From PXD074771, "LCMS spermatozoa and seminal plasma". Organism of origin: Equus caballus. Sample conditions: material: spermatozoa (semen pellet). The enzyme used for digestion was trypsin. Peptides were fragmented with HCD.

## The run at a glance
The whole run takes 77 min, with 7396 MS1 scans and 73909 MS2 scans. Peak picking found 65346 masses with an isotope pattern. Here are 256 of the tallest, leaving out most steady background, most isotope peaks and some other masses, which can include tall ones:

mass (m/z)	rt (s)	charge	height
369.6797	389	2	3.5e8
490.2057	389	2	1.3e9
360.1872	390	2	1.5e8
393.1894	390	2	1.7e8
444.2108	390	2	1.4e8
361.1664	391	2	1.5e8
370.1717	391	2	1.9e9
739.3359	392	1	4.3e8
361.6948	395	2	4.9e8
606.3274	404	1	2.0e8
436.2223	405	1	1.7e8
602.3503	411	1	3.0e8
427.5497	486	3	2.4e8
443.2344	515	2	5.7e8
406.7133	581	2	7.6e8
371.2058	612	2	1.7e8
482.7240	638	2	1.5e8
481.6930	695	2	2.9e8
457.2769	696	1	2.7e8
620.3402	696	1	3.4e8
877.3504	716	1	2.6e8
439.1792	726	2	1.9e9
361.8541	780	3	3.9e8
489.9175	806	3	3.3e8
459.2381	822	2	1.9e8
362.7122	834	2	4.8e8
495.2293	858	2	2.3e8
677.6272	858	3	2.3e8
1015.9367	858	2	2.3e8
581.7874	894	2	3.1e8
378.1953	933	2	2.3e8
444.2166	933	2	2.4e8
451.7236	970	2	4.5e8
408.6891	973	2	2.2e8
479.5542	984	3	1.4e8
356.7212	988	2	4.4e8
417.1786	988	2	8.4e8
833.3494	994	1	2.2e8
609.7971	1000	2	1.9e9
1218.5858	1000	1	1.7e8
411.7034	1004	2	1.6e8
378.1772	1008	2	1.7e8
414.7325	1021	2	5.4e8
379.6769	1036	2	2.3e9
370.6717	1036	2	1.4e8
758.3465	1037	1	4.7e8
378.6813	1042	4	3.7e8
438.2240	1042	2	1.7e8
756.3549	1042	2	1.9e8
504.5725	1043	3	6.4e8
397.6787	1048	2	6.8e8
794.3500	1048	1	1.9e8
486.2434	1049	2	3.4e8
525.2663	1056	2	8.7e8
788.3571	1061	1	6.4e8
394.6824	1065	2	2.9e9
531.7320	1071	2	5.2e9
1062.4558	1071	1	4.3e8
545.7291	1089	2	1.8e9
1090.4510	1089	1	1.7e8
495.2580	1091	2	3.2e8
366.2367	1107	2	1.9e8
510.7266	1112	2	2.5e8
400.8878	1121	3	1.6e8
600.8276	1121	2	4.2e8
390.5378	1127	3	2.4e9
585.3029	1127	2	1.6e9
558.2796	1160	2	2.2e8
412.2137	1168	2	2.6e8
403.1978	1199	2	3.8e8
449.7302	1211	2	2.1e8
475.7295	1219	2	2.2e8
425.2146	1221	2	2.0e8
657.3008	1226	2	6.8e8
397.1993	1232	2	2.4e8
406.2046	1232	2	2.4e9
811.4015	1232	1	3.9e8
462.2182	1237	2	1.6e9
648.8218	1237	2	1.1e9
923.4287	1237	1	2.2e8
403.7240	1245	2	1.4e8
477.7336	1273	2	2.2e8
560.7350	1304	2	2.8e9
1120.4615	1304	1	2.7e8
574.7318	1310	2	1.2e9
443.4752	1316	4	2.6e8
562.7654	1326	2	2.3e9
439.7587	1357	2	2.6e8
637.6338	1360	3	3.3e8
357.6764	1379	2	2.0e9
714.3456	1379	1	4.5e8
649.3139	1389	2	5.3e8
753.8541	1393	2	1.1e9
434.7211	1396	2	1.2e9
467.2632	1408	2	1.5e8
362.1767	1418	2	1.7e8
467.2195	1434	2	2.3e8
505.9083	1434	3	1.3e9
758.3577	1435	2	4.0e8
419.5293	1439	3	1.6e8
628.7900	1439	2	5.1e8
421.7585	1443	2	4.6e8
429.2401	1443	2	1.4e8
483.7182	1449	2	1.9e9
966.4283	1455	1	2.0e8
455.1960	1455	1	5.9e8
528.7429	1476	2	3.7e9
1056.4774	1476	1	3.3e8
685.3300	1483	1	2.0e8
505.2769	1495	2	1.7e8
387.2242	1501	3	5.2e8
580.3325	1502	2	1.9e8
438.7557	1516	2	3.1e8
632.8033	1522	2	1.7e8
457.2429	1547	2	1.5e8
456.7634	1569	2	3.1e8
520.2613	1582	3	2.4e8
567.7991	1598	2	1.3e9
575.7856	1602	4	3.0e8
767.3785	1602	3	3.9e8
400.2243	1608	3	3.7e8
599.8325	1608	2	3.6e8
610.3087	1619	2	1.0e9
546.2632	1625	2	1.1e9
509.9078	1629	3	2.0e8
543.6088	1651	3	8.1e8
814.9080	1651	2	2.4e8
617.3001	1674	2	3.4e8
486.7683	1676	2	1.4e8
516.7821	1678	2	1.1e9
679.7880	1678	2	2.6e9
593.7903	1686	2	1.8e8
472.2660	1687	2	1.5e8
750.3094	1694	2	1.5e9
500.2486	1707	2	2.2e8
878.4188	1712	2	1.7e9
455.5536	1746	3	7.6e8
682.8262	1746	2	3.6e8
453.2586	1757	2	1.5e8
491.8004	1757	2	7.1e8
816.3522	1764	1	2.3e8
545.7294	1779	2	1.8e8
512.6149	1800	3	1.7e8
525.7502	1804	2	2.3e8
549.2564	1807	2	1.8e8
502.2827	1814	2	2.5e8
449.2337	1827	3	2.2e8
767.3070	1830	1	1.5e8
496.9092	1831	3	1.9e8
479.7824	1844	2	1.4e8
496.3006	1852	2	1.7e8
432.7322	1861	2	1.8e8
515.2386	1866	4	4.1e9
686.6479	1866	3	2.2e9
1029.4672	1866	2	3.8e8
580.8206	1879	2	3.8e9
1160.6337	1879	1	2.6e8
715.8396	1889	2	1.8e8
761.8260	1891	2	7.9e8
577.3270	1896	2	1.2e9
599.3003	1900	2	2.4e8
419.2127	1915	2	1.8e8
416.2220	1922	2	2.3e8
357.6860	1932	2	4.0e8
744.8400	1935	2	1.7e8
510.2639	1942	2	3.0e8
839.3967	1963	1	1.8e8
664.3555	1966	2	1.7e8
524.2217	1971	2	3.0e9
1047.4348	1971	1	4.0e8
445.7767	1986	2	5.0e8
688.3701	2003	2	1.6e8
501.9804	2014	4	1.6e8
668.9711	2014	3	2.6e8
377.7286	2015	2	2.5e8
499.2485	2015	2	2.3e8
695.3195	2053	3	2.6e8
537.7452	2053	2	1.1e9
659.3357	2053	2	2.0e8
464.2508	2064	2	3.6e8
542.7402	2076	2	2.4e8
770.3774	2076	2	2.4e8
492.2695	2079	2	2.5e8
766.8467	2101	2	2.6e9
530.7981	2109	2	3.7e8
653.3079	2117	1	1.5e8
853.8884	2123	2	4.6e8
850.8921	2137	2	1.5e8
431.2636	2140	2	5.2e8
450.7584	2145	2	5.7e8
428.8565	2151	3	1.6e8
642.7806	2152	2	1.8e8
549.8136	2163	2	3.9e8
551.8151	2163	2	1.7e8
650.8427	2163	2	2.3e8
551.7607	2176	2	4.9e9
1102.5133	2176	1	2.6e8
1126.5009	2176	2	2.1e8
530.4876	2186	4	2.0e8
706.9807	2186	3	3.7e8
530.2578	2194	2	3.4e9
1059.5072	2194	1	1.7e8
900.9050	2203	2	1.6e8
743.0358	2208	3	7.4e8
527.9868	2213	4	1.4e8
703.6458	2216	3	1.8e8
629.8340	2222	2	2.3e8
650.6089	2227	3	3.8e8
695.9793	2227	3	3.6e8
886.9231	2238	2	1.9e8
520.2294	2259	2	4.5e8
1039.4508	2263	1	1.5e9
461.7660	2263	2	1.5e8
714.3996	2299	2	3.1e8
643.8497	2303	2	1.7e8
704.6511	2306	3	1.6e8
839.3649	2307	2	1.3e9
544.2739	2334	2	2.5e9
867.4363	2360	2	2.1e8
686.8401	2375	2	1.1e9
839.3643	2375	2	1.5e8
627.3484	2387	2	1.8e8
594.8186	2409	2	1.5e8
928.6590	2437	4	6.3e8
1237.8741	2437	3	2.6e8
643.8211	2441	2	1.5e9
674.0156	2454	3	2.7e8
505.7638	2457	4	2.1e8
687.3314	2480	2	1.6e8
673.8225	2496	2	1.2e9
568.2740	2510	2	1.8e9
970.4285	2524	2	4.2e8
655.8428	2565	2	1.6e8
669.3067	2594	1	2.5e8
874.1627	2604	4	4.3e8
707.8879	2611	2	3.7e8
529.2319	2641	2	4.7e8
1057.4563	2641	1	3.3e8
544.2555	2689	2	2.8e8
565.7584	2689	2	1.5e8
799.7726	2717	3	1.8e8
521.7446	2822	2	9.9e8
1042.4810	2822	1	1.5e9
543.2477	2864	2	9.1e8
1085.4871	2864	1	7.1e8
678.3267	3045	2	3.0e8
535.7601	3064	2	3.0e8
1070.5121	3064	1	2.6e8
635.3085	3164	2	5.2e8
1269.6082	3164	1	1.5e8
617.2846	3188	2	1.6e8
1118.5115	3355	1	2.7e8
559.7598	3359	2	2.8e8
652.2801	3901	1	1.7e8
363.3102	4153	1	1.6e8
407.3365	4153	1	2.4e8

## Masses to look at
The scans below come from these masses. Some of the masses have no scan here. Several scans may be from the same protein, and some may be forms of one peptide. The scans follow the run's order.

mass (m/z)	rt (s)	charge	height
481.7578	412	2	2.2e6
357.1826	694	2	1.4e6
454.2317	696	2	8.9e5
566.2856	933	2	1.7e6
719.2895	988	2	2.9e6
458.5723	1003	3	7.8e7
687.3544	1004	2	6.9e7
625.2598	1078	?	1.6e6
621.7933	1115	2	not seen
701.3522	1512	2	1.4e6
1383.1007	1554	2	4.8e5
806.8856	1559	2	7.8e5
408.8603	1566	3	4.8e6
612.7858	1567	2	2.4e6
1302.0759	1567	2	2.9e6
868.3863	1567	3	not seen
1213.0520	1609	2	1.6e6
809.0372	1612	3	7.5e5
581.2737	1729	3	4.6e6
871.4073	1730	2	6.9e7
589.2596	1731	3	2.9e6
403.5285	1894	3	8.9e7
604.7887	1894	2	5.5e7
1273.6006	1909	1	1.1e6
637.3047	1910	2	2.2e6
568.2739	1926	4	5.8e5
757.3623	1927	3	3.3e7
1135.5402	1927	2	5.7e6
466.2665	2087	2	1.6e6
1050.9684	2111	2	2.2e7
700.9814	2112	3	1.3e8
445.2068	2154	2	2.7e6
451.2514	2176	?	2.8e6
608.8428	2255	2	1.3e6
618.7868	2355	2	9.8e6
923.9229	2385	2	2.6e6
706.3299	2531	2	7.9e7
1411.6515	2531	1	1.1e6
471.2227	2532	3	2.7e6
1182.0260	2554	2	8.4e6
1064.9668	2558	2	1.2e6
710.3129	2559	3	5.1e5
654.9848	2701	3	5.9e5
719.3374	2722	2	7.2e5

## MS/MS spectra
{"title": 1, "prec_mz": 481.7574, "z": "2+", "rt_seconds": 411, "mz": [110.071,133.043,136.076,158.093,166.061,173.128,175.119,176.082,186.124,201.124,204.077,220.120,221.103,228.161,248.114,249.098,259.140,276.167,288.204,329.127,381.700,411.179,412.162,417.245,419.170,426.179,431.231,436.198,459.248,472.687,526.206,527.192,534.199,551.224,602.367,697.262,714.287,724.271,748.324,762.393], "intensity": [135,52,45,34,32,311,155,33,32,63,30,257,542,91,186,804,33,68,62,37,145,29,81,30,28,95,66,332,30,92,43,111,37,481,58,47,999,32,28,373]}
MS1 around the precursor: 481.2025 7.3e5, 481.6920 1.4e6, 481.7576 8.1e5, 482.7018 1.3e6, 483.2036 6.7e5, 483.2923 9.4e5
Candidate: TVC(+57.02)K(+57.02)EIR (moderate, 75%)
Peaks accounted for:
y1+: 175.119
y2+: 288.204
y3+: 417.245
y4+: 602.367
y5+: 762.393
y5++: 381.700
y6++: 431.231
b2+: 201.124
y1-NH3+: 158.093
a2+: 173.128
imm(C(cam)): 133.043

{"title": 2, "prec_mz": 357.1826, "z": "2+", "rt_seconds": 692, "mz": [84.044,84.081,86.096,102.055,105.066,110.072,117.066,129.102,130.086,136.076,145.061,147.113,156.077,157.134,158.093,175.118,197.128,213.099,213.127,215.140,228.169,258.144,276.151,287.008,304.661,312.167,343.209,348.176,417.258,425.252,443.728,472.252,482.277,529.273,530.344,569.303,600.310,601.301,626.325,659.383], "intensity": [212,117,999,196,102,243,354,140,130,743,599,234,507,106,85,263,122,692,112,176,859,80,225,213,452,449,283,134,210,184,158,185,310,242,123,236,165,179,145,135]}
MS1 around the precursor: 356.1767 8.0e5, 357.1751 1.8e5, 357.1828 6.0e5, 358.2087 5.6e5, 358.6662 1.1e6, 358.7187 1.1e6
Candidate: SGSGLVGH (very high, 99%)
Peaks accounted for:
y1+: 156.077
y2+: 213.099
y3+: 312.167
y4+: 425.252
y4++: 213.127
y5+: 482.277
y6+: 569.303
y7+: 626.325
b2+: 145.061
y6-H2O++: 276.151
y7-H2O++: 304.661
a2+: 117.066
precursor-H2O++: 348.176
SGL internal: 258.144
imm(L/I): 86.096
imm(H): 110.072

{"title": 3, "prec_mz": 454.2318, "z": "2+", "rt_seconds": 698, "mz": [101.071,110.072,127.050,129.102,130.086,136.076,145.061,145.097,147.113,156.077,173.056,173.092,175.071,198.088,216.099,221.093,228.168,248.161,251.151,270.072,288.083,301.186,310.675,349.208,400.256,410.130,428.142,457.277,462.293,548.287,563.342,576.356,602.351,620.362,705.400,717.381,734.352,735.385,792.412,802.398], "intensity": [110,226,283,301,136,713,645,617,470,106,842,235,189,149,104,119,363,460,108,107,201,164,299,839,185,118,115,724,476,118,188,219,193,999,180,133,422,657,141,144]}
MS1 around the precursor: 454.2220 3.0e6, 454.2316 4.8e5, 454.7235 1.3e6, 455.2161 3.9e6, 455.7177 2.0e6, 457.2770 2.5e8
Candidate: DSEMK(+57.02)LK (very low, 30%); alternatively DSEM(+57.02)KLK (very low, 5%)
The doubt is over which residue is modified.
Peaks accounted for (top candidate):
y1+: 147.113
y4+: 576.356
y5+: 705.400
y1-H2O+: 129.102
y1-NH3+: 130.086
a2+: 175.071

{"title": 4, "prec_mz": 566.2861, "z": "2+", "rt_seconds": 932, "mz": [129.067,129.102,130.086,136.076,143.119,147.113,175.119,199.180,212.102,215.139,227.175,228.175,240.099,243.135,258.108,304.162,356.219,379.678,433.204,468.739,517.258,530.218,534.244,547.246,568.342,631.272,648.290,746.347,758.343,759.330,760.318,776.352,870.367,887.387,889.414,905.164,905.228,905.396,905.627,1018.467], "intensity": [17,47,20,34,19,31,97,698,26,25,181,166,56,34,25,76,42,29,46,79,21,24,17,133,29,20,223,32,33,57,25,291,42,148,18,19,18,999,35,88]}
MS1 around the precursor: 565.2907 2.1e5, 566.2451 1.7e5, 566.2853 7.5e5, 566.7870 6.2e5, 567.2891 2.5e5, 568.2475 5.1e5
Candidate: LIEQTNEER (very high, 99%)
Peaks accounted for:
y1+: 175.119
y2+: 304.162
y3+: 433.204
y4+: 547.246
y5+: 648.290
y6+: 776.352
y7+: 905.396
b2+: 227.175
b3+: 356.219
y4-NH3+: 530.218
y5-NH3+: 631.272
y6-H2O+: 758.343
y6-NH3+: 759.330
y6-H2O++: 379.678
y7-H2O+: 887.387
a2+: 199.180
IE-CO internal: 215.139
EQ-H2O internal: 240.099
IE internal: 243.135
EQ internal: 258.108

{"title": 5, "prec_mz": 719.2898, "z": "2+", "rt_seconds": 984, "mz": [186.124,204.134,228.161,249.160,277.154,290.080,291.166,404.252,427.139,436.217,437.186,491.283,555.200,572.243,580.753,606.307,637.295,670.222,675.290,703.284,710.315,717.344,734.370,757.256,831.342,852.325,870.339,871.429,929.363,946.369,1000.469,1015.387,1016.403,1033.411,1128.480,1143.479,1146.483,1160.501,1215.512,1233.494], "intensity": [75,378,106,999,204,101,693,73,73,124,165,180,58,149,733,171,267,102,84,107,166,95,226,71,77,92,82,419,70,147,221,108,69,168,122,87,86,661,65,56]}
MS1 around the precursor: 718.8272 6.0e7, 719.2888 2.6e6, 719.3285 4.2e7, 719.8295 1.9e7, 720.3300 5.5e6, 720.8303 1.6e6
Candidate: MTEFSEGDNHDR (low, 55%)
Peaks accounted for:
y8+: 929.363

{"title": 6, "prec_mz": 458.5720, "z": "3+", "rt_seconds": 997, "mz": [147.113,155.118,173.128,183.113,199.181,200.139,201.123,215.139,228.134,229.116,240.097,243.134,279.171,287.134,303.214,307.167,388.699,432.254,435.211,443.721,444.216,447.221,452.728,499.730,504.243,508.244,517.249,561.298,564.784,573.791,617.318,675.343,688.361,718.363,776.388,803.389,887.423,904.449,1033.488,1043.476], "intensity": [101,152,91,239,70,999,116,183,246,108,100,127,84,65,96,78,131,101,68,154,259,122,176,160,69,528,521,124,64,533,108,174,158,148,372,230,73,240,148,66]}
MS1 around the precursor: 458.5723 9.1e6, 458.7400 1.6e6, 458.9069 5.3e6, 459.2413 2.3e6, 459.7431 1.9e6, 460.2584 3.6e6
Candidate: NLIEQTNEERK (very high, 99%)
Peaks accounted for:
y1+: 147.113
y2+: 303.214
y3+: 432.254
y4+: 561.298
y5+: 675.343
y6+: 776.388
y6++: 388.699
y7+: 904.449
y7++: 452.728
y8+: 1033.488
y8++: 517.249
y9++: 573.791
b2+: 228.134
y7-NH3+: 887.423
y7-H2O++: 443.721
y7-NH3++: 444.216
y8-H2O++: 508.244
y9-H2O++: 564.784
a2+: 200.139
IE-CO internal: 215.139
IE internal: 243.134

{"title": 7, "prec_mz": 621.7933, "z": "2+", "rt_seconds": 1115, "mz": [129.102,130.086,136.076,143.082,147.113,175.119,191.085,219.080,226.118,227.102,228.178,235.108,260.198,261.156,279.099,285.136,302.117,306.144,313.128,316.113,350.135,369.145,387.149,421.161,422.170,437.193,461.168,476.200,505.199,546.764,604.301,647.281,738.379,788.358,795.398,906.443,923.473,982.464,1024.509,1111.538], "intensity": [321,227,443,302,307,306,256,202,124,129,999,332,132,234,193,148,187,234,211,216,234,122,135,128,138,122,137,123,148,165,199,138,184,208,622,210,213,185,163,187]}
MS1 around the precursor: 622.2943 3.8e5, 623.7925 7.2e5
Candidate: MSTQGSNYINK (very high, 99%)
Peaks accounted for:
y1+: 147.113
y2+: 261.156
y6+: 738.379
y7+: 795.398
y8+: 923.473
y9+: 1024.509
y10+: 1111.538
b2+: 219.080
b5+: 505.199
y1-H2O+: 129.102
y1-NH3+: 130.086
y8-NH3+: 906.443
b3-H2O+: 302.117
a2+: 191.085
GSNY internal: 422.170
imm(Y): 136.076

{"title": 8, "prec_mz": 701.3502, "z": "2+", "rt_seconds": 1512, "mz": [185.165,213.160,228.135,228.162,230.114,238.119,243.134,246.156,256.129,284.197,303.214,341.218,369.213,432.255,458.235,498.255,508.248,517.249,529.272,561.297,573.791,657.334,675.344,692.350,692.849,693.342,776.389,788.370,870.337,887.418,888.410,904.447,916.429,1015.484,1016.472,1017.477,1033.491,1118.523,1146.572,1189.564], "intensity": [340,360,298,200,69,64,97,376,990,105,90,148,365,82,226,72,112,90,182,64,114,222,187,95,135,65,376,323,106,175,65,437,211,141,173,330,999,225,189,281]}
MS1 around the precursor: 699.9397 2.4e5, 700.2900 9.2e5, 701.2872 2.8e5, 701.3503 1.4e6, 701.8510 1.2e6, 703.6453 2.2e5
Against scan 6, the neutral mass is about 27.99 Da heavier. Recurring here: that scan's y3+, y4+, y5+, y6+, y7+, y8+, y8++ and y9++. Moved by the same mass: scan 6's b2+ to 256.129.
Candidate: (+27.99)-NLIEQTNEERK (high, 85%)
Peaks accounted for:
y2+: 303.214
y3+: 432.255
y4+: 561.297
y5+: 675.344
y6+: 776.389
y7+: 904.447
y8+: 1033.491
y8++: 517.249
y9+: 1146.572
y9++: 573.791
b2+: 256.129
b3+: 369.213
b4+: 498.255
y5-H2O+: 657.334
y7-NH3+: 887.418
y8-H2O+: 1015.484
y8-NH3+: 1016.472
y8-H2O++: 508.248
b2-H2O+: 238.119
a2+: 228.135
a3+: 341.218
precursor-H2O++: 692.350
QT internal: 230.114
IE internal: 243.134
precursor-H2O++ isotope: 692.849

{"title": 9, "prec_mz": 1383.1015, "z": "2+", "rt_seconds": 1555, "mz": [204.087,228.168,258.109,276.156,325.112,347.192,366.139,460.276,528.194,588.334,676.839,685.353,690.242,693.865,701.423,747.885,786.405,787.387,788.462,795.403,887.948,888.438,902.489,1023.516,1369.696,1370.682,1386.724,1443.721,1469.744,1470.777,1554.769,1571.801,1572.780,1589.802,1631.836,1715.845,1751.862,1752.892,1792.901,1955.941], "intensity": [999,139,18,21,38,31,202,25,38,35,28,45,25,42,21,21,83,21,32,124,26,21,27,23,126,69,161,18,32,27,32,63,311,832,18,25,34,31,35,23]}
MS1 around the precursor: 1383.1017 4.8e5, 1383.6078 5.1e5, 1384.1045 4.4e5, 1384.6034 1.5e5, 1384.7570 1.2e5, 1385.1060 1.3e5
Candidate: QELN(+1378.48)NSLQLAEK (high, 90%)
Peaks accounted for:
y2+: 276.156
y3+: 347.192
y4+: 460.276
y5+: 588.334
y6+: 701.423
y8+: 902.489
b2+: 258.109
b9-NH3+: 1023.516
HexNAc: 204.087
HexHexNAc: 366.139
Hex2HexNAc: 528.194
Y0++: 693.865
Y1++: 795.403
Y0+: 1386.724
Y1+: 1589.802

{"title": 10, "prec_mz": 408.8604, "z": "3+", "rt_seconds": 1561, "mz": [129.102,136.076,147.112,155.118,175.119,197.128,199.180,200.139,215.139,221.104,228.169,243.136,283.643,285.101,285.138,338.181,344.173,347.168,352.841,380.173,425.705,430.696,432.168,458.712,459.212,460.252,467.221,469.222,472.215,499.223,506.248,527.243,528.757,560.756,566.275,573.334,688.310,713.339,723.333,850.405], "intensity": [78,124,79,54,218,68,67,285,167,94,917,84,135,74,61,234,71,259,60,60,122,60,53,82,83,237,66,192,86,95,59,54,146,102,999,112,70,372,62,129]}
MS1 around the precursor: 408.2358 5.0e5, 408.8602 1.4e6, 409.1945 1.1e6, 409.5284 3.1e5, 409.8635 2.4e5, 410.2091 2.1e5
Candidate: NIM(+15.99)HFPMYR (very high, 99%)
Peaks accounted for:
y1+: 175.119
y2+: 338.181
y3+: 469.222
y4+: 566.275
y4++: 283.643
y5+: 713.339
y6+: 850.405
y6++: 425.705
y7++: 499.223
y7-CH4SO++: 467.221
a2+: 200.139
M(+15.99)H internal: 285.101
M(+15.99)HF internal: 432.168
imm(Y): 136.076

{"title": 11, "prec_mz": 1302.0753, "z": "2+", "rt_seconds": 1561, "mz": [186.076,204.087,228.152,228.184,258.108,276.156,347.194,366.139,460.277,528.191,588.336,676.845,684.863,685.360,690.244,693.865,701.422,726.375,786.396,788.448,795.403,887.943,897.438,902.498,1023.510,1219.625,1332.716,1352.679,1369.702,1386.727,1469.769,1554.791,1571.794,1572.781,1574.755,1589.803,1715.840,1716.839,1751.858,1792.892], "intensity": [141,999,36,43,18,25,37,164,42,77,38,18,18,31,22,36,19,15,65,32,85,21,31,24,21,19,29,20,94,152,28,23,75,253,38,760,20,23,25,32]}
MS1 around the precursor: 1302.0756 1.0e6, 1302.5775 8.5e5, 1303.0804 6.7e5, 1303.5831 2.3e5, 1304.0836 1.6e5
Candidate: QELN(+1216.42)NSLQLAEK (high, 90%)
Peaks accounted for:
y2+: 276.156
y3+: 347.194
y4+: 460.277
y5+: 588.336
y6+: 701.422
y7+: 788.448
y8+: 902.498
b2+: 258.108
b9-NH3+: 1023.510
HexNAc-H2O: 186.076
HexNAc: 204.087
HexHexNAc: 366.139
Hex2HexNAc: 528.191
Y0++: 693.865
Y1++: 795.403
Y0+: 1386.727
Y1+: 1589.803
Y2+: 1792.892

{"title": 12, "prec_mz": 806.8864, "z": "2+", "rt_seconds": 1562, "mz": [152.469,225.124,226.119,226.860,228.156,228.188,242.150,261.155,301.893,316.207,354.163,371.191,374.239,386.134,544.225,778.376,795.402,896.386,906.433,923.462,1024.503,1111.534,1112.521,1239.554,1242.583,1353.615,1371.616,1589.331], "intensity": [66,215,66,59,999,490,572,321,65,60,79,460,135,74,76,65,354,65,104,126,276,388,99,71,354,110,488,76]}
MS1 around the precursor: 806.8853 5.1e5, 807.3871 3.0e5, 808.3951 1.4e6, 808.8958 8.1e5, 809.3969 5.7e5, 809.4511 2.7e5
Compared with scan 7, this peptide measures about 370.19 Da heavier. Recurring here: that scan's y2+, y7+, y8+, y9+ and y10+.
Candidate: LQEMSTQGSNYINK (very high, 99%)
Peaks accounted for:
y2+: 261.155
y3+: 374.239
y7+: 795.402
y8+: 923.462
y9+: 1024.503
y10+: 1111.534
y11+: 1242.583
y12+: 1371.616
b2+: 242.150
b3+: 371.191
y7-NH3+: 778.376
y8-NH3+: 906.433
y12-H2O+: 1353.615
b2-NH3+: 225.124
b3-NH3+: 354.163

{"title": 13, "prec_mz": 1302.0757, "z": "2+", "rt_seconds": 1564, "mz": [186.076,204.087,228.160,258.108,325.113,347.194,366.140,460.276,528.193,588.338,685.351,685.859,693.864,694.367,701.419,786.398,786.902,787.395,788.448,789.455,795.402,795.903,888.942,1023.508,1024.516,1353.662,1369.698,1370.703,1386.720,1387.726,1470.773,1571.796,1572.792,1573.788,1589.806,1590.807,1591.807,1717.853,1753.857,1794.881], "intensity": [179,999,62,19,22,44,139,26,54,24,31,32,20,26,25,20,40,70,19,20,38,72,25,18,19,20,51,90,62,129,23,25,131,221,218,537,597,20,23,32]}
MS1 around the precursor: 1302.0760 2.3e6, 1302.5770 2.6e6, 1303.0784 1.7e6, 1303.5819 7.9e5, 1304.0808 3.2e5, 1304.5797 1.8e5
Candidate: QELN(+1216.42)NSLQLAEK (high, 90%)
Peaks accounted for:
y3+: 347.194
y4+: 460.276
y5+: 588.338
y6+: 701.419
y7+: 788.448
b2+: 258.108
b9-NH3+: 1023.508
HexNAc-H2O: 186.076
HexNAc: 204.087
HexHexNAc: 366.140
Hex2HexNAc: 528.193
Y0++: 693.864
Y1++: 795.402
Y0+: 1386.720
Y1+: 1589.806
Y0++ isotope: 694.367
y7+ isotope: 789.455
Y1++ isotope: 795.903
b9-NH3+ isotope: 1024.516

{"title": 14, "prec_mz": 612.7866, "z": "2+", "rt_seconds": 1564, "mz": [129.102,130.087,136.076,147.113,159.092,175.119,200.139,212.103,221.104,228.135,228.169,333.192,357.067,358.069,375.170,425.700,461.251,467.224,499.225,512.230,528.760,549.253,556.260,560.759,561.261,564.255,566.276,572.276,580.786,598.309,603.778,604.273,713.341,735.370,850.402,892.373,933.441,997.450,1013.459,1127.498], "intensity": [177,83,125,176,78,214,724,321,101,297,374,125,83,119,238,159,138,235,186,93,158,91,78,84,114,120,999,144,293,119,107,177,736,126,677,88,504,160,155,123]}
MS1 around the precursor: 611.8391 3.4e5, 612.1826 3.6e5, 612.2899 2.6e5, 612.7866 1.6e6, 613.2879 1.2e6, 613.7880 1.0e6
Same neutral mass as scan 10, at another charge and at about the same time. The peaks in common include that scan's y1+, y4+, y5+, y6+, y6++ and y7++.
Candidate: NIM(+15.99)HFPMYR (very high, 99%)
Peaks accounted for:
y1+: 175.119
y4+: 566.276
y5+: 713.341
y6+: 850.402
y6++: 425.700
y7+: 997.450
y7++: 499.225
b2+: 228.135
b3+: 375.170
b4+: 512.230
y4-NH3+: 549.253
y7-CH4SO+: 933.441
y7-CH4SO++: 467.224
a2+: 200.139
precursor-CH4SO++: 580.786
precursor-H2O++: 603.778
precursor-NH3++: 604.273
imm(Y): 136.076

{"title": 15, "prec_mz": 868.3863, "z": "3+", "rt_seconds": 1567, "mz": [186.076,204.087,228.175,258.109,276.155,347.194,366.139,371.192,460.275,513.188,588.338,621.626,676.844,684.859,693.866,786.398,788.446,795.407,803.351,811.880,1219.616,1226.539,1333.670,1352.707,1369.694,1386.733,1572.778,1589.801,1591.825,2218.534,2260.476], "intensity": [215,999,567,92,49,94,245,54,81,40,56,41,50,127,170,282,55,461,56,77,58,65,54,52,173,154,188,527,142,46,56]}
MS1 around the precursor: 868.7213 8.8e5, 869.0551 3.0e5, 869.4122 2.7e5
Candidate: QELNNSLQLAEK with an N-glycan of about 1216 Da, composition not settled (high, 90%)
Peaks accounted for:
y2+: 276.155
y3+: 347.194
y4+: 460.275
y5+: 588.338
y7+: 788.446
b2+: 258.109
b3+: 371.192
HexNAc-H2O: 186.076
HexNAc: 204.087
HexHexNAc: 366.139
Y0++: 693.866
Y1++: 795.407
Y0+: 1386.733
Y1+: 1589.801

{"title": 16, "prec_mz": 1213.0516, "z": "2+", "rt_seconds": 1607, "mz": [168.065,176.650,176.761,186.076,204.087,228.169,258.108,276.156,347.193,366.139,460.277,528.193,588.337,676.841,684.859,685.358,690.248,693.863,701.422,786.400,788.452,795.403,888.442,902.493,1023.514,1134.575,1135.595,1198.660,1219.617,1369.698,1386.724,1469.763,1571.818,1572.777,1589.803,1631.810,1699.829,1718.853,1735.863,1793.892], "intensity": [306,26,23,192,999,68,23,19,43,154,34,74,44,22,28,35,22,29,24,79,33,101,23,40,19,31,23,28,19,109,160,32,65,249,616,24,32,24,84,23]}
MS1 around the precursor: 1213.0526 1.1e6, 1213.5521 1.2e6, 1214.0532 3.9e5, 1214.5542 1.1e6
Candidate: QELN(+1038.38)NSLQLAEK (high, 90%)
Peaks accounted for:
y2+: 276.156
y3+: 347.193
y4+: 460.277
y5+: 588.337
y6+: 701.422
y7+: 788.452
y8+: 902.493
b2+: 258.108
b9-NH3+: 1023.514
HexNAc-2H2O: 168.065
HexNAc-H2O: 186.076
HexNAc: 204.087
HexHexNAc: 366.139
Hex2HexNAc: 528.193
Y0++: 693.863
Y1++: 795.403
Y0+: 1386.724
Y1+: 1589.803
Y1+Fuc+: 1735.863

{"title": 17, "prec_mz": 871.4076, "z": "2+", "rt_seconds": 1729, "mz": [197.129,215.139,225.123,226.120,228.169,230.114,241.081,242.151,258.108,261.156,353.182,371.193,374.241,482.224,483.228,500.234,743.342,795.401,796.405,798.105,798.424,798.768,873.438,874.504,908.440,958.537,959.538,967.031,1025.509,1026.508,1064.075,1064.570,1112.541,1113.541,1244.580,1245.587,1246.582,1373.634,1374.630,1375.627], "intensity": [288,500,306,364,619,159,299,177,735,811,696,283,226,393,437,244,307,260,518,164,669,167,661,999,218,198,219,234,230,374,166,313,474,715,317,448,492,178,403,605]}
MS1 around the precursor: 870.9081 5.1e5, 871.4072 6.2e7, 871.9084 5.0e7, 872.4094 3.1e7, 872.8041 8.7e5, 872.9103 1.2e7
Compared with scan 12, the neutral mass is about 129.04 Da heavier. Recurring here: that scan's y2+, y3+ and y7+. Moved by the same mass: scan 12's b2+ to 371.193 (b3+ here), b3+ to 500.234 (b4+ here).
Candidate: ELQEMSTQGSNYINK (high, 90%)
Peaks accounted for:
y2+: 261.156
y3+: 374.241
y7+: 795.401
b3+: 371.193
b4+: 500.234
b2-H2O+: 225.123
b3-H2O+: 353.182
b4-H2O+: 482.224
a2+: 215.139

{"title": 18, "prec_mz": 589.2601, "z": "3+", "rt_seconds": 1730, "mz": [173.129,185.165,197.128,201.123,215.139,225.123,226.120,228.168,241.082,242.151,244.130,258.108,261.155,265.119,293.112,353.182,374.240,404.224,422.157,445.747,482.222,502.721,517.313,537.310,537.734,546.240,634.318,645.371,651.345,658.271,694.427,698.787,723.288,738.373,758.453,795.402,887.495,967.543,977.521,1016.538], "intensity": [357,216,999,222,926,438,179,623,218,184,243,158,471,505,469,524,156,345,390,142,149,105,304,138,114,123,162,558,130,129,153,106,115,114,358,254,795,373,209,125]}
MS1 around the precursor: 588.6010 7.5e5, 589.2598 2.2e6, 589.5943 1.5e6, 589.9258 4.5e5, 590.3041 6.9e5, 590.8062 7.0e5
Candidate: ELQEMSTQGSNYINK, carrying an aluminium ion in place of three protons (+23.958 Da) at an undetermined site (low, 40%)
Peaks accounted for:
y2+: 261.155
y3+: 374.240
y4+: 537.310
y5+: 651.345
y6+: 738.373
y7+: 795.402
y2-NH3+: 244.130
y5-NH3+: 634.318
b2-H2O+: 225.123
b3-H2O+: 353.182
a2+: 215.139

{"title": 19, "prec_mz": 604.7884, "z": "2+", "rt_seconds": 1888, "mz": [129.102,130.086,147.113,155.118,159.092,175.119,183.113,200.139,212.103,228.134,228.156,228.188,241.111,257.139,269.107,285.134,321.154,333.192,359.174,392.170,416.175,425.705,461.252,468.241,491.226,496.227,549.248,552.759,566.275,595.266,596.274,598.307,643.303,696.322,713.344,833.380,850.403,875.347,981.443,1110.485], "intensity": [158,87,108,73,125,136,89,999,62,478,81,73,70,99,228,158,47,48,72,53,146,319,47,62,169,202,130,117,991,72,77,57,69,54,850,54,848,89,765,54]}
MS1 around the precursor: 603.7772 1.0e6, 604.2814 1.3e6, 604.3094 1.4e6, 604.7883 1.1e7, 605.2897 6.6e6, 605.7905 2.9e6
Relative to scan 14, this peptide measures about 16.00 Da lighter. Shared peaks include that scan's b2+, y1+, y4+, y5+, y6+ and y6++. Shifted by that mass, divided by the ion's charge: that scan's b3+ to 359.174, y7+ to 981.443, y7++ to 491.226.
Candidate: NIMHFPMYR (very high, 99%)
Peaks accounted for:
y1+: 175.119
y4+: 566.275
y5+: 713.344
y6+: 850.403
y6++: 425.705
y7+: 981.443
y7++: 491.226
b2+: 228.134
b3+: 359.174
b5+: 643.303
y2-NH3+: 321.154
y4-NH3+: 549.248
y5-NH3+: 696.322
y6-NH3+: 833.380
a2+: 200.139
precursor-NH3++: 596.274
MH-CO internal: 241.111
HF-CO internal: 257.139
MH internal: 269.107
HF internal: 285.134
MHF internal: 416.175

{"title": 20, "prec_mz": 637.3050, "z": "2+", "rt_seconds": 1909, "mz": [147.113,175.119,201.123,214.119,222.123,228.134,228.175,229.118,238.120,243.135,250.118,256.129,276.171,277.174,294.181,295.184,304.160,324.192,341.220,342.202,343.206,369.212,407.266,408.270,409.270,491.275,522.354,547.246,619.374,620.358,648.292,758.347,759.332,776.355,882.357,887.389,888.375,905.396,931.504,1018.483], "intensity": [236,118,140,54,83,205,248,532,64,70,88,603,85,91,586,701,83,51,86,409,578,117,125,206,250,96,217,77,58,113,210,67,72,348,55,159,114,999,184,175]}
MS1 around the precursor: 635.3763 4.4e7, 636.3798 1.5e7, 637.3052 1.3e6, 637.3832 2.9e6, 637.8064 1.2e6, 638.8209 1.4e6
Against scan 8, this peptide measures about 128.09 Da lighter. Recurring here: scan 8's b2+ and b3+. Moved by the same mass: that scan's y2+ to 175.119 (y1+ here), y3+ to 304.160 (y2+ here), y5+ to 547.246 (y4+ here), y6+ to 648.292 (y5+ here), y7+ to 776.355 (y6+ here).
Candidate: (+27.99)-NLIEQTNEER (high, 85%)
Peaks accounted for:
y1+: 175.119
y2+: 304.160
y4+: 547.246
y5+: 648.292
y6+: 776.355
y7+: 905.396
y8+: 1018.483
b2+: 256.129
b3+: 369.212
y6-H2O+: 758.347
y6-NH3+: 759.332
y7-H2O+: 887.389
y7-NH3+: 888.375
b2-H2O+: 238.120
a2+: 228.134
a3+: 341.220

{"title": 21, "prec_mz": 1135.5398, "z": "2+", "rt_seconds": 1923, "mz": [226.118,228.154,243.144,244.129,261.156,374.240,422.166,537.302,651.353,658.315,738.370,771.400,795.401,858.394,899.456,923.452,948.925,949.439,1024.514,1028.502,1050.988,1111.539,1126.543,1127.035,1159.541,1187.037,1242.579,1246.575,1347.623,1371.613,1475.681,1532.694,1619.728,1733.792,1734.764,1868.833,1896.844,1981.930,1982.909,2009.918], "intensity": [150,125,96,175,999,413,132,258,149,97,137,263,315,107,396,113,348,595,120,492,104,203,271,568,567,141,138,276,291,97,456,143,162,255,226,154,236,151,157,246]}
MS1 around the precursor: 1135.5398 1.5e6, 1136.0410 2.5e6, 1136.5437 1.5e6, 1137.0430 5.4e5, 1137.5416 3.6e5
Against scan 17, the neutral mass is about 528.26 Da heavier. The peaks in common include scan 17's y2+, y3+ and y7+. Moved by the same mass: that scan's b3+ to 899.456 (b8+ here), b4+ to 1028.502 (b9+ here).
Candidate: AVSDRELQEMSTQGSNYINK (very high, 99%)
Peaks accounted for:
y2+: 261.156
y3+: 374.240
y4+: 537.302
y5+: 651.353
y7+: 795.401
y8+: 923.452
y9+: 1024.514
y10+: 1111.539
y11+: 1242.579
y12+: 1371.613
b6+: 658.315
b7+: 771.400
b8+: 899.456
b9+: 1028.502
b10+: 1159.541
b11+: 1246.575
b12+: 1347.623
b13+: 1475.681
b14+: 1532.694
b15+: 1619.728
b16+: 1733.792
b17+: 1896.844
b17++: 948.925
b18+: 2009.918
y2-H2O+: 243.144
y2-NH3+: 244.129
b16-H2O++: 858.394
a17+: 1868.833
a18+: 1981.930
precursor-H2O++: 1126.543
precursor-NH3++: 1127.035
GSNY internal: 422.166

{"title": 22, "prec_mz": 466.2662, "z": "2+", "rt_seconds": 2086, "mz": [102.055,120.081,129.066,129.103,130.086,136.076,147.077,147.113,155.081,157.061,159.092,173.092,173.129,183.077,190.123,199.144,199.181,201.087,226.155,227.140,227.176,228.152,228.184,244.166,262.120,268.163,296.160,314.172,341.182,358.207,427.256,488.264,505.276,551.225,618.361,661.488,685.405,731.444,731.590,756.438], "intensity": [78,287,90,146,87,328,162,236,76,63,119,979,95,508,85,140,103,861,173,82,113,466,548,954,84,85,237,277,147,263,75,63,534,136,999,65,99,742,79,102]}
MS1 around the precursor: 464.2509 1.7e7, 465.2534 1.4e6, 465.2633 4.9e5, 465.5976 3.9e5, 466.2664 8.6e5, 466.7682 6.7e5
Candidate: (+26.02)-SSLLFNPK (high, 90%)
Peaks accounted for:
y1+: 147.113
y2+: 244.166
y3+: 358.207
y4+: 505.276
y5+: 618.361
y6+: 731.444
b2+: 201.087
b3+: 314.172
b4+: 427.256
y1-H2O+: 129.103
y1-NH3+: 130.086
y2-H2O+: 226.155
y2-NH3+: 227.140
y3-NH3+: 341.182
b2-H2O+: 183.077
b3-H2O+: 296.160
a2+: 173.092
LL-CO internal: 199.181
LL internal: 227.176
FN internal: 262.120
imm(F): 120.081

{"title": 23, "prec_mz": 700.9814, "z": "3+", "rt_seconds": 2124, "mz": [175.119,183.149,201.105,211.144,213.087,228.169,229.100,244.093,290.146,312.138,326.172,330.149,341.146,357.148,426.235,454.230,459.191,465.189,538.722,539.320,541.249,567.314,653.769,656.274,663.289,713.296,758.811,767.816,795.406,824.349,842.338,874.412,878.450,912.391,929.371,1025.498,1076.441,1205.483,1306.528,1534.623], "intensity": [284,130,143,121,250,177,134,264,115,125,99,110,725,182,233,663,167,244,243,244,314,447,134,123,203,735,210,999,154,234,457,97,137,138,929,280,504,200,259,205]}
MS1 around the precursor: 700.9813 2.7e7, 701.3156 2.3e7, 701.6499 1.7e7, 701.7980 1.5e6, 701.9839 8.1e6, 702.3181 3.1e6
Candidate: LPDQLPMTEFSEGDNHDR (very high, 98%)
Peaks accounted for:
y1+: 175.119
y2+: 290.146
y4+: 541.249
y5+: 656.274
y6+: 713.296
y6++: 357.148
y7+: 842.338
y8+: 929.371
y8++: 465.189
y9+: 1076.441
y9++: 538.722
y10+: 1205.483
y11+: 1306.528
y11++: 653.769
y13+: 1534.623
y13++: 767.816
y14++: 824.349
y17+++: 663.289
b2+: 211.144
b3+: 326.172
b4+: 454.230
b5+: 567.314
b7+: 795.406
b9+: 1025.498
y13-H2O++: 758.811
b8-H2O+: 878.450
a2+: 183.149
a4+: 426.235
a5+: 539.320
PM-CO internal: 201.105
PD internal: 213.087
PM internal: 229.100
DQ internal: 244.093
PMT-H2O internal: 312.138
PMT internal: 330.149
PDQ internal: 341.146
PMTE internal: 459.191

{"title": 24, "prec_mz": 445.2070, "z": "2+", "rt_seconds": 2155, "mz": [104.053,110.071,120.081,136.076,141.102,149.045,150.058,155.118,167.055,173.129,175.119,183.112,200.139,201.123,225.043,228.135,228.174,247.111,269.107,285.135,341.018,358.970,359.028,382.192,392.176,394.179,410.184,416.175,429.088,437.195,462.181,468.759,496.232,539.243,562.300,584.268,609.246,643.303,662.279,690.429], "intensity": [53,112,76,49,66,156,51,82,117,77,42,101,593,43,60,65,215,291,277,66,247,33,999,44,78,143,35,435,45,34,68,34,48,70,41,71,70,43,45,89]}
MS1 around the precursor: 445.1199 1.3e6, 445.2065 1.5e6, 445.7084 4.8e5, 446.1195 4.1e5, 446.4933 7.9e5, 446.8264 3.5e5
Relative to scan 19, this peptide measures about 319.16 Da lighter. Shared peaks include scan 19's b2+ and b5+. Moved by the same mass: that scan's y4+ to 247.111 (y2+ here), y5+ to 394.179 (y3+ here), y7+ to 662.279 (y5+ here).
Candidate: NIMHFPM (high, 90%)
Peaks accounted for:
y1+: 150.058
y2+: 247.111
y3+: 394.179
y5+: 662.279
b2+: 228.135
b4+: 496.232
b5+: 643.303
a2+: 200.139
IMH internal: 382.192
MHF internal: 416.175
imm(M): 104.053
imm(H): 110.071
imm(F): 120.081

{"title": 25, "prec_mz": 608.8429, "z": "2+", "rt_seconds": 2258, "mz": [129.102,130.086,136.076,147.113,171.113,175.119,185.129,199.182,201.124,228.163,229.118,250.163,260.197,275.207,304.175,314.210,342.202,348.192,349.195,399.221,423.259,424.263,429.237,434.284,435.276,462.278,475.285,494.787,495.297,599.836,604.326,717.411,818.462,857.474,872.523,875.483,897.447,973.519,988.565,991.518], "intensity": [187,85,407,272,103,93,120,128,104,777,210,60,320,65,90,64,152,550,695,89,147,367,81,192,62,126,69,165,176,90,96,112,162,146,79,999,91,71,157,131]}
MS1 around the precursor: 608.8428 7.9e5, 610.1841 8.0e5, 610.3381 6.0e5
Candidate: (+27.99)-SLLGTLEEAKK (moderate, 70%); alternatively S(+27.99)LLGTLEEAKK (very low, 15%)
The doubt is over which residue is modified.
Peaks accounted for (top candidate):
y1+: 147.113
y2+: 275.207
y4+: 475.285
y5+: 604.326
y6+: 717.411
y7+: 818.462
y8+: 875.483
y9+: 988.565
y9++: 494.787
b2+: 229.118
b3+: 342.202
b4+: 399.221
y1-H2O+: 129.102
y1-NH3+: 130.086
y8-H2O+: 857.474
y8-H2O++: 429.237
a2+: 201.124
a3+: 314.210
precursor-H2O++: 599.836

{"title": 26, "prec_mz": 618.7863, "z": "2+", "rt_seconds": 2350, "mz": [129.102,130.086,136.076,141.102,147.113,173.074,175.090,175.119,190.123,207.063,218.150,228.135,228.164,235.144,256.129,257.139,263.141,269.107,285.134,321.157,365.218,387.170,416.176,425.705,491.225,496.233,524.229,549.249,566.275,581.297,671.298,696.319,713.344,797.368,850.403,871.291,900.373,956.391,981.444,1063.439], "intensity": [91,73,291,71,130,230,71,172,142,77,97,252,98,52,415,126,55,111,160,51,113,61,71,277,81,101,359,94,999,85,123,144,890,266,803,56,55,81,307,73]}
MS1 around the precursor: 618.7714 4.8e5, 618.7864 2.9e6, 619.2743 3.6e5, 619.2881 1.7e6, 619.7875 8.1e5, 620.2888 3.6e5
Against scan 19, this peptide measures about 28.00 Da heavier. Recurring here: that scan's y1+, y4+, y5+, y6+, y6++, y7+ and y7++. Moved by the same mass: scan 19's b2+ to 256.129, b3+ to 387.170, b5+ to 671.298.
Candidate: (+27.99)-NIMHFPMYR (high, 90%)
Peaks accounted for:
y1+: 175.119
y4+: 566.275
y5+: 713.344
y6+: 850.403
y6++: 425.705
y7+: 981.444
y7++: 491.225
b2+: 256.129
b3+: 387.170
b4+: 524.229
b5+: 671.298
y2-NH3+: 321.157
y4-NH3+: 549.249
y5-NH3+: 696.319
a2+: 228.135
a4+: 496.233
HF-CO internal: 257.139
MH internal: 269.107
HF internal: 285.134
MHF internal: 416.176
imm(Y): 136.076

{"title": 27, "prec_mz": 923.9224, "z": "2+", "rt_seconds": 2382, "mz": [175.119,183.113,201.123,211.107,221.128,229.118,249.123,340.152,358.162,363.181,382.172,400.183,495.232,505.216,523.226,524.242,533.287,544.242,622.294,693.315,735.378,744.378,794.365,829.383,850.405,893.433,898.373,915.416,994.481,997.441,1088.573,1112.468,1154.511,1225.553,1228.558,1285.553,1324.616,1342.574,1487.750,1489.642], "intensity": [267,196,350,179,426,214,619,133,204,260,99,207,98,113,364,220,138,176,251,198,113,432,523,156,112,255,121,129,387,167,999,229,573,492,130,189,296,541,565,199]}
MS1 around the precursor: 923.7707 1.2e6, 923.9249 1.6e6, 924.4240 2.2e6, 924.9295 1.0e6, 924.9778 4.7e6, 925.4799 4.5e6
Candidate: (+27.99)-QQTHVLDVMQDSFDR (high, 85%)
Peaks accounted for:
y1+: 175.119
y4+: 524.242
y7+: 898.373
y8+: 997.441
y9+: 1112.468
y10+: 1225.553
y11+: 1324.616
b4+: 523.226
b5+: 622.294
b6+: 735.378
b7+: 850.405
b4-H2O+: 505.216
a4+: 495.232
precursor-NH3++: 915.416

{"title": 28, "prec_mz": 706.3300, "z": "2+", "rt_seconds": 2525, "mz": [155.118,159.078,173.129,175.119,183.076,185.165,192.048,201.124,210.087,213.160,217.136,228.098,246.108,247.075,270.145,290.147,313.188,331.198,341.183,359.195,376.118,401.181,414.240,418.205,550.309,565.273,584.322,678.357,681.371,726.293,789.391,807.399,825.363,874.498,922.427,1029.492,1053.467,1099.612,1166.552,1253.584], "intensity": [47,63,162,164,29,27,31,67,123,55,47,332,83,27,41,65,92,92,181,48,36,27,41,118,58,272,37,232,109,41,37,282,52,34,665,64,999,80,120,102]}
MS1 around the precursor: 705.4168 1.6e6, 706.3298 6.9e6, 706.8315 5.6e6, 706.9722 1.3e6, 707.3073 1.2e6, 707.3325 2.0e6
Candidate: ASSIMDELFQDR (very high, 99%)
Peaks accounted for:
y1+: 175.119
y2+: 290.147
y3+: 418.205
y4+: 565.273
y5+: 678.357
y6+: 807.399
y7+: 922.427
y8+: 1053.467
y9+: 1166.552
y10+: 1253.584
b2+: 159.078
b3+: 246.108
b4+: 359.195
y3-NH3+: 401.181
y6-H2O+: 789.391
b3-H2O+: 228.098
b4-H2O+: 341.183
a4+: 331.198
SI-CO internal: 173.129
SI internal: 201.124
MD internal: 247.075
MDE internal: 376.118

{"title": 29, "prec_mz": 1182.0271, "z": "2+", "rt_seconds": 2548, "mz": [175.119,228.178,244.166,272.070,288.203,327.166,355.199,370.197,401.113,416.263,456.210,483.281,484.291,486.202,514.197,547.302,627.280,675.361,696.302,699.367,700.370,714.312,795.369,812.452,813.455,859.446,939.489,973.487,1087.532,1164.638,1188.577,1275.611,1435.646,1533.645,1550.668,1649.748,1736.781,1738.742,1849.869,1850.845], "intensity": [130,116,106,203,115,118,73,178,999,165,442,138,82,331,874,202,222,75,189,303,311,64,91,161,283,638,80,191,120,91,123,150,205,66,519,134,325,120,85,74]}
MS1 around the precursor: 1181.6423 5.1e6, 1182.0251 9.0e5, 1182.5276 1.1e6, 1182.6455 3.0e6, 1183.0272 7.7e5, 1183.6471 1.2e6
Candidate: C(+57.02)Q(-17.03)EILSVDC(+57.02)STNNPSQMQLR (moderate, 75%)
Peaks accounted for:
y1+: 175.119
y2+: 288.203
y3+: 416.263
y4+: 547.302
y5+: 675.361
y7+: 859.446
y8+: 973.487
y9+: 1087.532
y10+: 1188.577
y11+: 1275.611
y12+: 1435.646
y13+: 1550.668
y14+: 1649.748
y15+: 1736.781
y16+: 1849.869
b2+: 272.070
b3+: 401.113
b4+: 514.197
b5+: 627.280
b6+: 714.312
y13-NH3+: 1533.645
b6-H2O+: 696.302
b7-H2O+: 795.369
a4+: 486.202

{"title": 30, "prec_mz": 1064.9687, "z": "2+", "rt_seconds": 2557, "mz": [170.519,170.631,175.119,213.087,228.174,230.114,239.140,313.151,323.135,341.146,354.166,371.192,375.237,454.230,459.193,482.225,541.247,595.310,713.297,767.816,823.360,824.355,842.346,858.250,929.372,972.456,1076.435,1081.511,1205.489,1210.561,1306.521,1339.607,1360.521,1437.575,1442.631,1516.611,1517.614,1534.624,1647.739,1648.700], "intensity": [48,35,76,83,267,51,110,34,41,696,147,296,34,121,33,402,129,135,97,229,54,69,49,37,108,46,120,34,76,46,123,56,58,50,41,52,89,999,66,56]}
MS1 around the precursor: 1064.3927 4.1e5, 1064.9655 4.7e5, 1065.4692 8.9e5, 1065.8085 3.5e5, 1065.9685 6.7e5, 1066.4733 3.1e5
Compared with scan 23, this peptide measures about 28.00 Da heavier. Shared peaks include scan 23's y7+, y8+, y9+, y10+, y11+, y13+, y13++ and y14++. Moved by the same mass: that scan's b2+ to 239.140, b3+ to 354.166, b4+ to 482.225, b5+ to 595.310.
Candidate: (+27.99)-LPDQLPMTEFSEGDNHDR (high, 90%)
Peaks accounted for:
y1+: 175.119
y4+: 541.247
y6+: 713.297
y7+: 842.346
y8+: 929.372
y9+: 1076.435
y10+: 1205.489
y11+: 1306.521
y12+: 1437.575
y13+: 1534.624
y13++: 767.816
y14++: 824.355
b2+: 239.140
b3+: 354.166
b4+: 482.225
b5+: 595.310
y13-H2O+: 1516.611
y13-NH3+: 1517.614
a4+: 454.230
PD internal: 213.087
PDQ internal: 341.146
PMTE internal: 459.193

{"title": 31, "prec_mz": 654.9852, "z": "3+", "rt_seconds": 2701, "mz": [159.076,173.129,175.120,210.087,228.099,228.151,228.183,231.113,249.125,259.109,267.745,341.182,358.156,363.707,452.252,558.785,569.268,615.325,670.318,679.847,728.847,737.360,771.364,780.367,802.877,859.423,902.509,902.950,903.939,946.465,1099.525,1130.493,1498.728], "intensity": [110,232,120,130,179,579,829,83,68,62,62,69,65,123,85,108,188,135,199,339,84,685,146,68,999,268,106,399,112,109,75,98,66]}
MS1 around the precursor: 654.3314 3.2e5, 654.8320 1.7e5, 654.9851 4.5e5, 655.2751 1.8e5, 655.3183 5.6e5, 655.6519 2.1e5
Candidate: ASSIMDELFQDRFFTR (very high, 99%)
Peaks accounted for:
y1+: 175.120
y5++: 363.707
y8++: 558.785
y9++: 615.325
y10++: 679.847
y11++: 737.360
y12++: 802.877
y13++: 859.423
y15++: 946.465
b2+: 159.076
y8-NH3+: 1099.525
y11-NH3++: 728.847
b3-H2O+: 228.099
b4-H2O+: 341.182
FT-H2O internal: 231.113
FT internal: 249.125

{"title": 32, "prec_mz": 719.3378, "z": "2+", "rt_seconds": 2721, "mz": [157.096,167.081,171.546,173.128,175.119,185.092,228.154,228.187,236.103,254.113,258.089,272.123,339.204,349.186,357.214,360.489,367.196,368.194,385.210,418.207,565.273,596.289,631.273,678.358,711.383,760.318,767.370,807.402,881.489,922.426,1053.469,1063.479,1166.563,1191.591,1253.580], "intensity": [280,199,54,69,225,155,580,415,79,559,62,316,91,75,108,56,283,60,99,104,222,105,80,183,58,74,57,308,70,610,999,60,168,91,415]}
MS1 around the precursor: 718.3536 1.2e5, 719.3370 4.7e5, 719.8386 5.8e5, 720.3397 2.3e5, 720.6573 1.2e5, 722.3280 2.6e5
Against scan 28, the neutral mass is about 26.02 Da heavier. Recurring here: scan 28's y3+, y4+, y5+, y6+, y7+, y8+, y9+ and y10+. Shifted by that mass: that scan's b2+ to 185.092, b3+ to 272.123, b4+ to 385.210.
Candidate: (+26.02)-ASSIMDELFQDR (high, 85%)
Peaks accounted for:
y1+: 175.119
y3+: 418.207
y4+: 565.273
y5+: 678.358
y6+: 807.402
y7+: 922.426
y8+: 1053.469
y9+: 1166.563
y10+: 1253.580
b2+: 185.092
b3+: 272.123
b4+: 385.210
b6+: 631.273
b7+: 760.318
b2-H2O+: 167.081
b3-H2O+: 254.113
b4-H2O+: 367.196
a2+: 157.096
a4+: 357.214

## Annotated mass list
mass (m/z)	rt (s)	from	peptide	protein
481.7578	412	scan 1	TVC(+57.02)K(+57.02)EIR (uncertain)	CLU, if the peptide is right
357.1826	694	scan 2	SGSGLVGH	CLU
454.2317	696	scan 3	DSEMK(+57.02)LK (only a guess)	CLU, if the peptide is right
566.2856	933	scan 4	LIEQTNEER	CLU
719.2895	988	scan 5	MTEFSEGDNHDR (uncertain)	CLU, if the peptide is right
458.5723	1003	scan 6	NLIEQTNEERK	CLU
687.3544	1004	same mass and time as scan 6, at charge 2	NLIEQTNEERK	CLU
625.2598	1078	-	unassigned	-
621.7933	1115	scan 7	MSTQGSNYINK	CLU
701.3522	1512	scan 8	(+27.99)-NLIEQTNEERK	CLU
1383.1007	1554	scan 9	QELN(+1378.48)NSLQLAEK	CLU
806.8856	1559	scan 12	LQEMSTQGSNYINK	CLU
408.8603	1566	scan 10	NIM(+15.99)HFPMYR	CLU
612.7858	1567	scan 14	NIM(+15.99)HFPMYR	CLU
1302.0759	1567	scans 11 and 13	QELN(+1216.42)NSLQLAEK	CLU
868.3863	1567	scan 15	QELNNSLQLAEK plus an N-glycan near 1216 Da; its composition is open	CLU
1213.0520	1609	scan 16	QELN(+1038.38)NSLQLAEK	CLU
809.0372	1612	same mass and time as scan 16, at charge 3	QELN(+1038.38)NSLQLAEK	CLU
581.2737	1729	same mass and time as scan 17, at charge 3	ELQEMSTQGSNYINK	CLU
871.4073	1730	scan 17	ELQEMSTQGSNYINK	CLU
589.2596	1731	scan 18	ELQEMSTQGSNYINK with an aluminium ion in place of three protons (+23.958 Da); the site is not settled (only a guess)	CLU, if the peptide is right
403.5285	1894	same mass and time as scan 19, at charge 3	NIMHFPMYR	CLU
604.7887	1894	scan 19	NIMHFPMYR	CLU
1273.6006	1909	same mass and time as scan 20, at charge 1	(+27.99)-NLIEQTNEER	CLU
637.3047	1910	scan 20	(+27.99)-NLIEQTNEER	CLU
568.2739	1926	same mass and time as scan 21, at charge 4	AVSDRELQEMSTQGSNYINK	CLU
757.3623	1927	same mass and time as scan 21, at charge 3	AVSDRELQEMSTQGSNYINK	CLU
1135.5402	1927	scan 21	AVSDRELQEMSTQGSNYINK	CLU
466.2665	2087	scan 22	(+26.02)-SSLLFNPK	CLU
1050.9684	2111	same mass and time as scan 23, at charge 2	LPDQLPMTEFSEGDNHDR	CLU
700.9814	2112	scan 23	LPDQLPMTEFSEGDNHDR	CLU
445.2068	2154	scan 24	NIMHFPM	CLU
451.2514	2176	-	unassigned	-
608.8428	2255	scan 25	(+27.99)-SLLGTLEEAKK (site uncertain)	CLU
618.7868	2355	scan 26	(+27.99)-NIMHFPMYR	CLU
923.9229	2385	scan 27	(+27.99)-QQTHVLDVMQDSFDR	CLU
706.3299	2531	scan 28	ASSIMDELFQDR	CLU
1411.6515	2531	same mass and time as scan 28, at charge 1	ASSIMDELFQDR	CLU
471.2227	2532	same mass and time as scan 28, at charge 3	ASSIMDELFQDR	CLU
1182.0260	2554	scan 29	C(+57.02)Q(-17.03)EILSVDC(+57.02)STNNPSQMQLR (uncertain)	CLU, if the peptide is right
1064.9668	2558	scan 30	(+27.99)-LPDQLPMTEFSEGDNHDR	CLU
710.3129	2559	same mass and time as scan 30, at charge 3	(+27.99)-LPDQLPMTEFSEGDNHDR	CLU
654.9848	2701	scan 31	ASSIMDELFQDRFFTR	CLU
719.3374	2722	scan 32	(+26.02)-ASSIMDELFQDR	CLU

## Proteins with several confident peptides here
- Scans 2, 4, 6, 7, 8, 9, 10, 11, 12, 13, 14, 15, 16, 17, 19, 20, 21, 22, 23, 24, 25, 26, 27, 28, 30, 31 and 32: 17 peptides of Clusterin (CLU, Q29482). These scans cover residues 24-43, 57-78, 130-137, 167-197, 215-222, 228-236, 265-282 and 325-336 of its 449 residues. Scans 1, 3, 5, 18 and 29 may belong here too.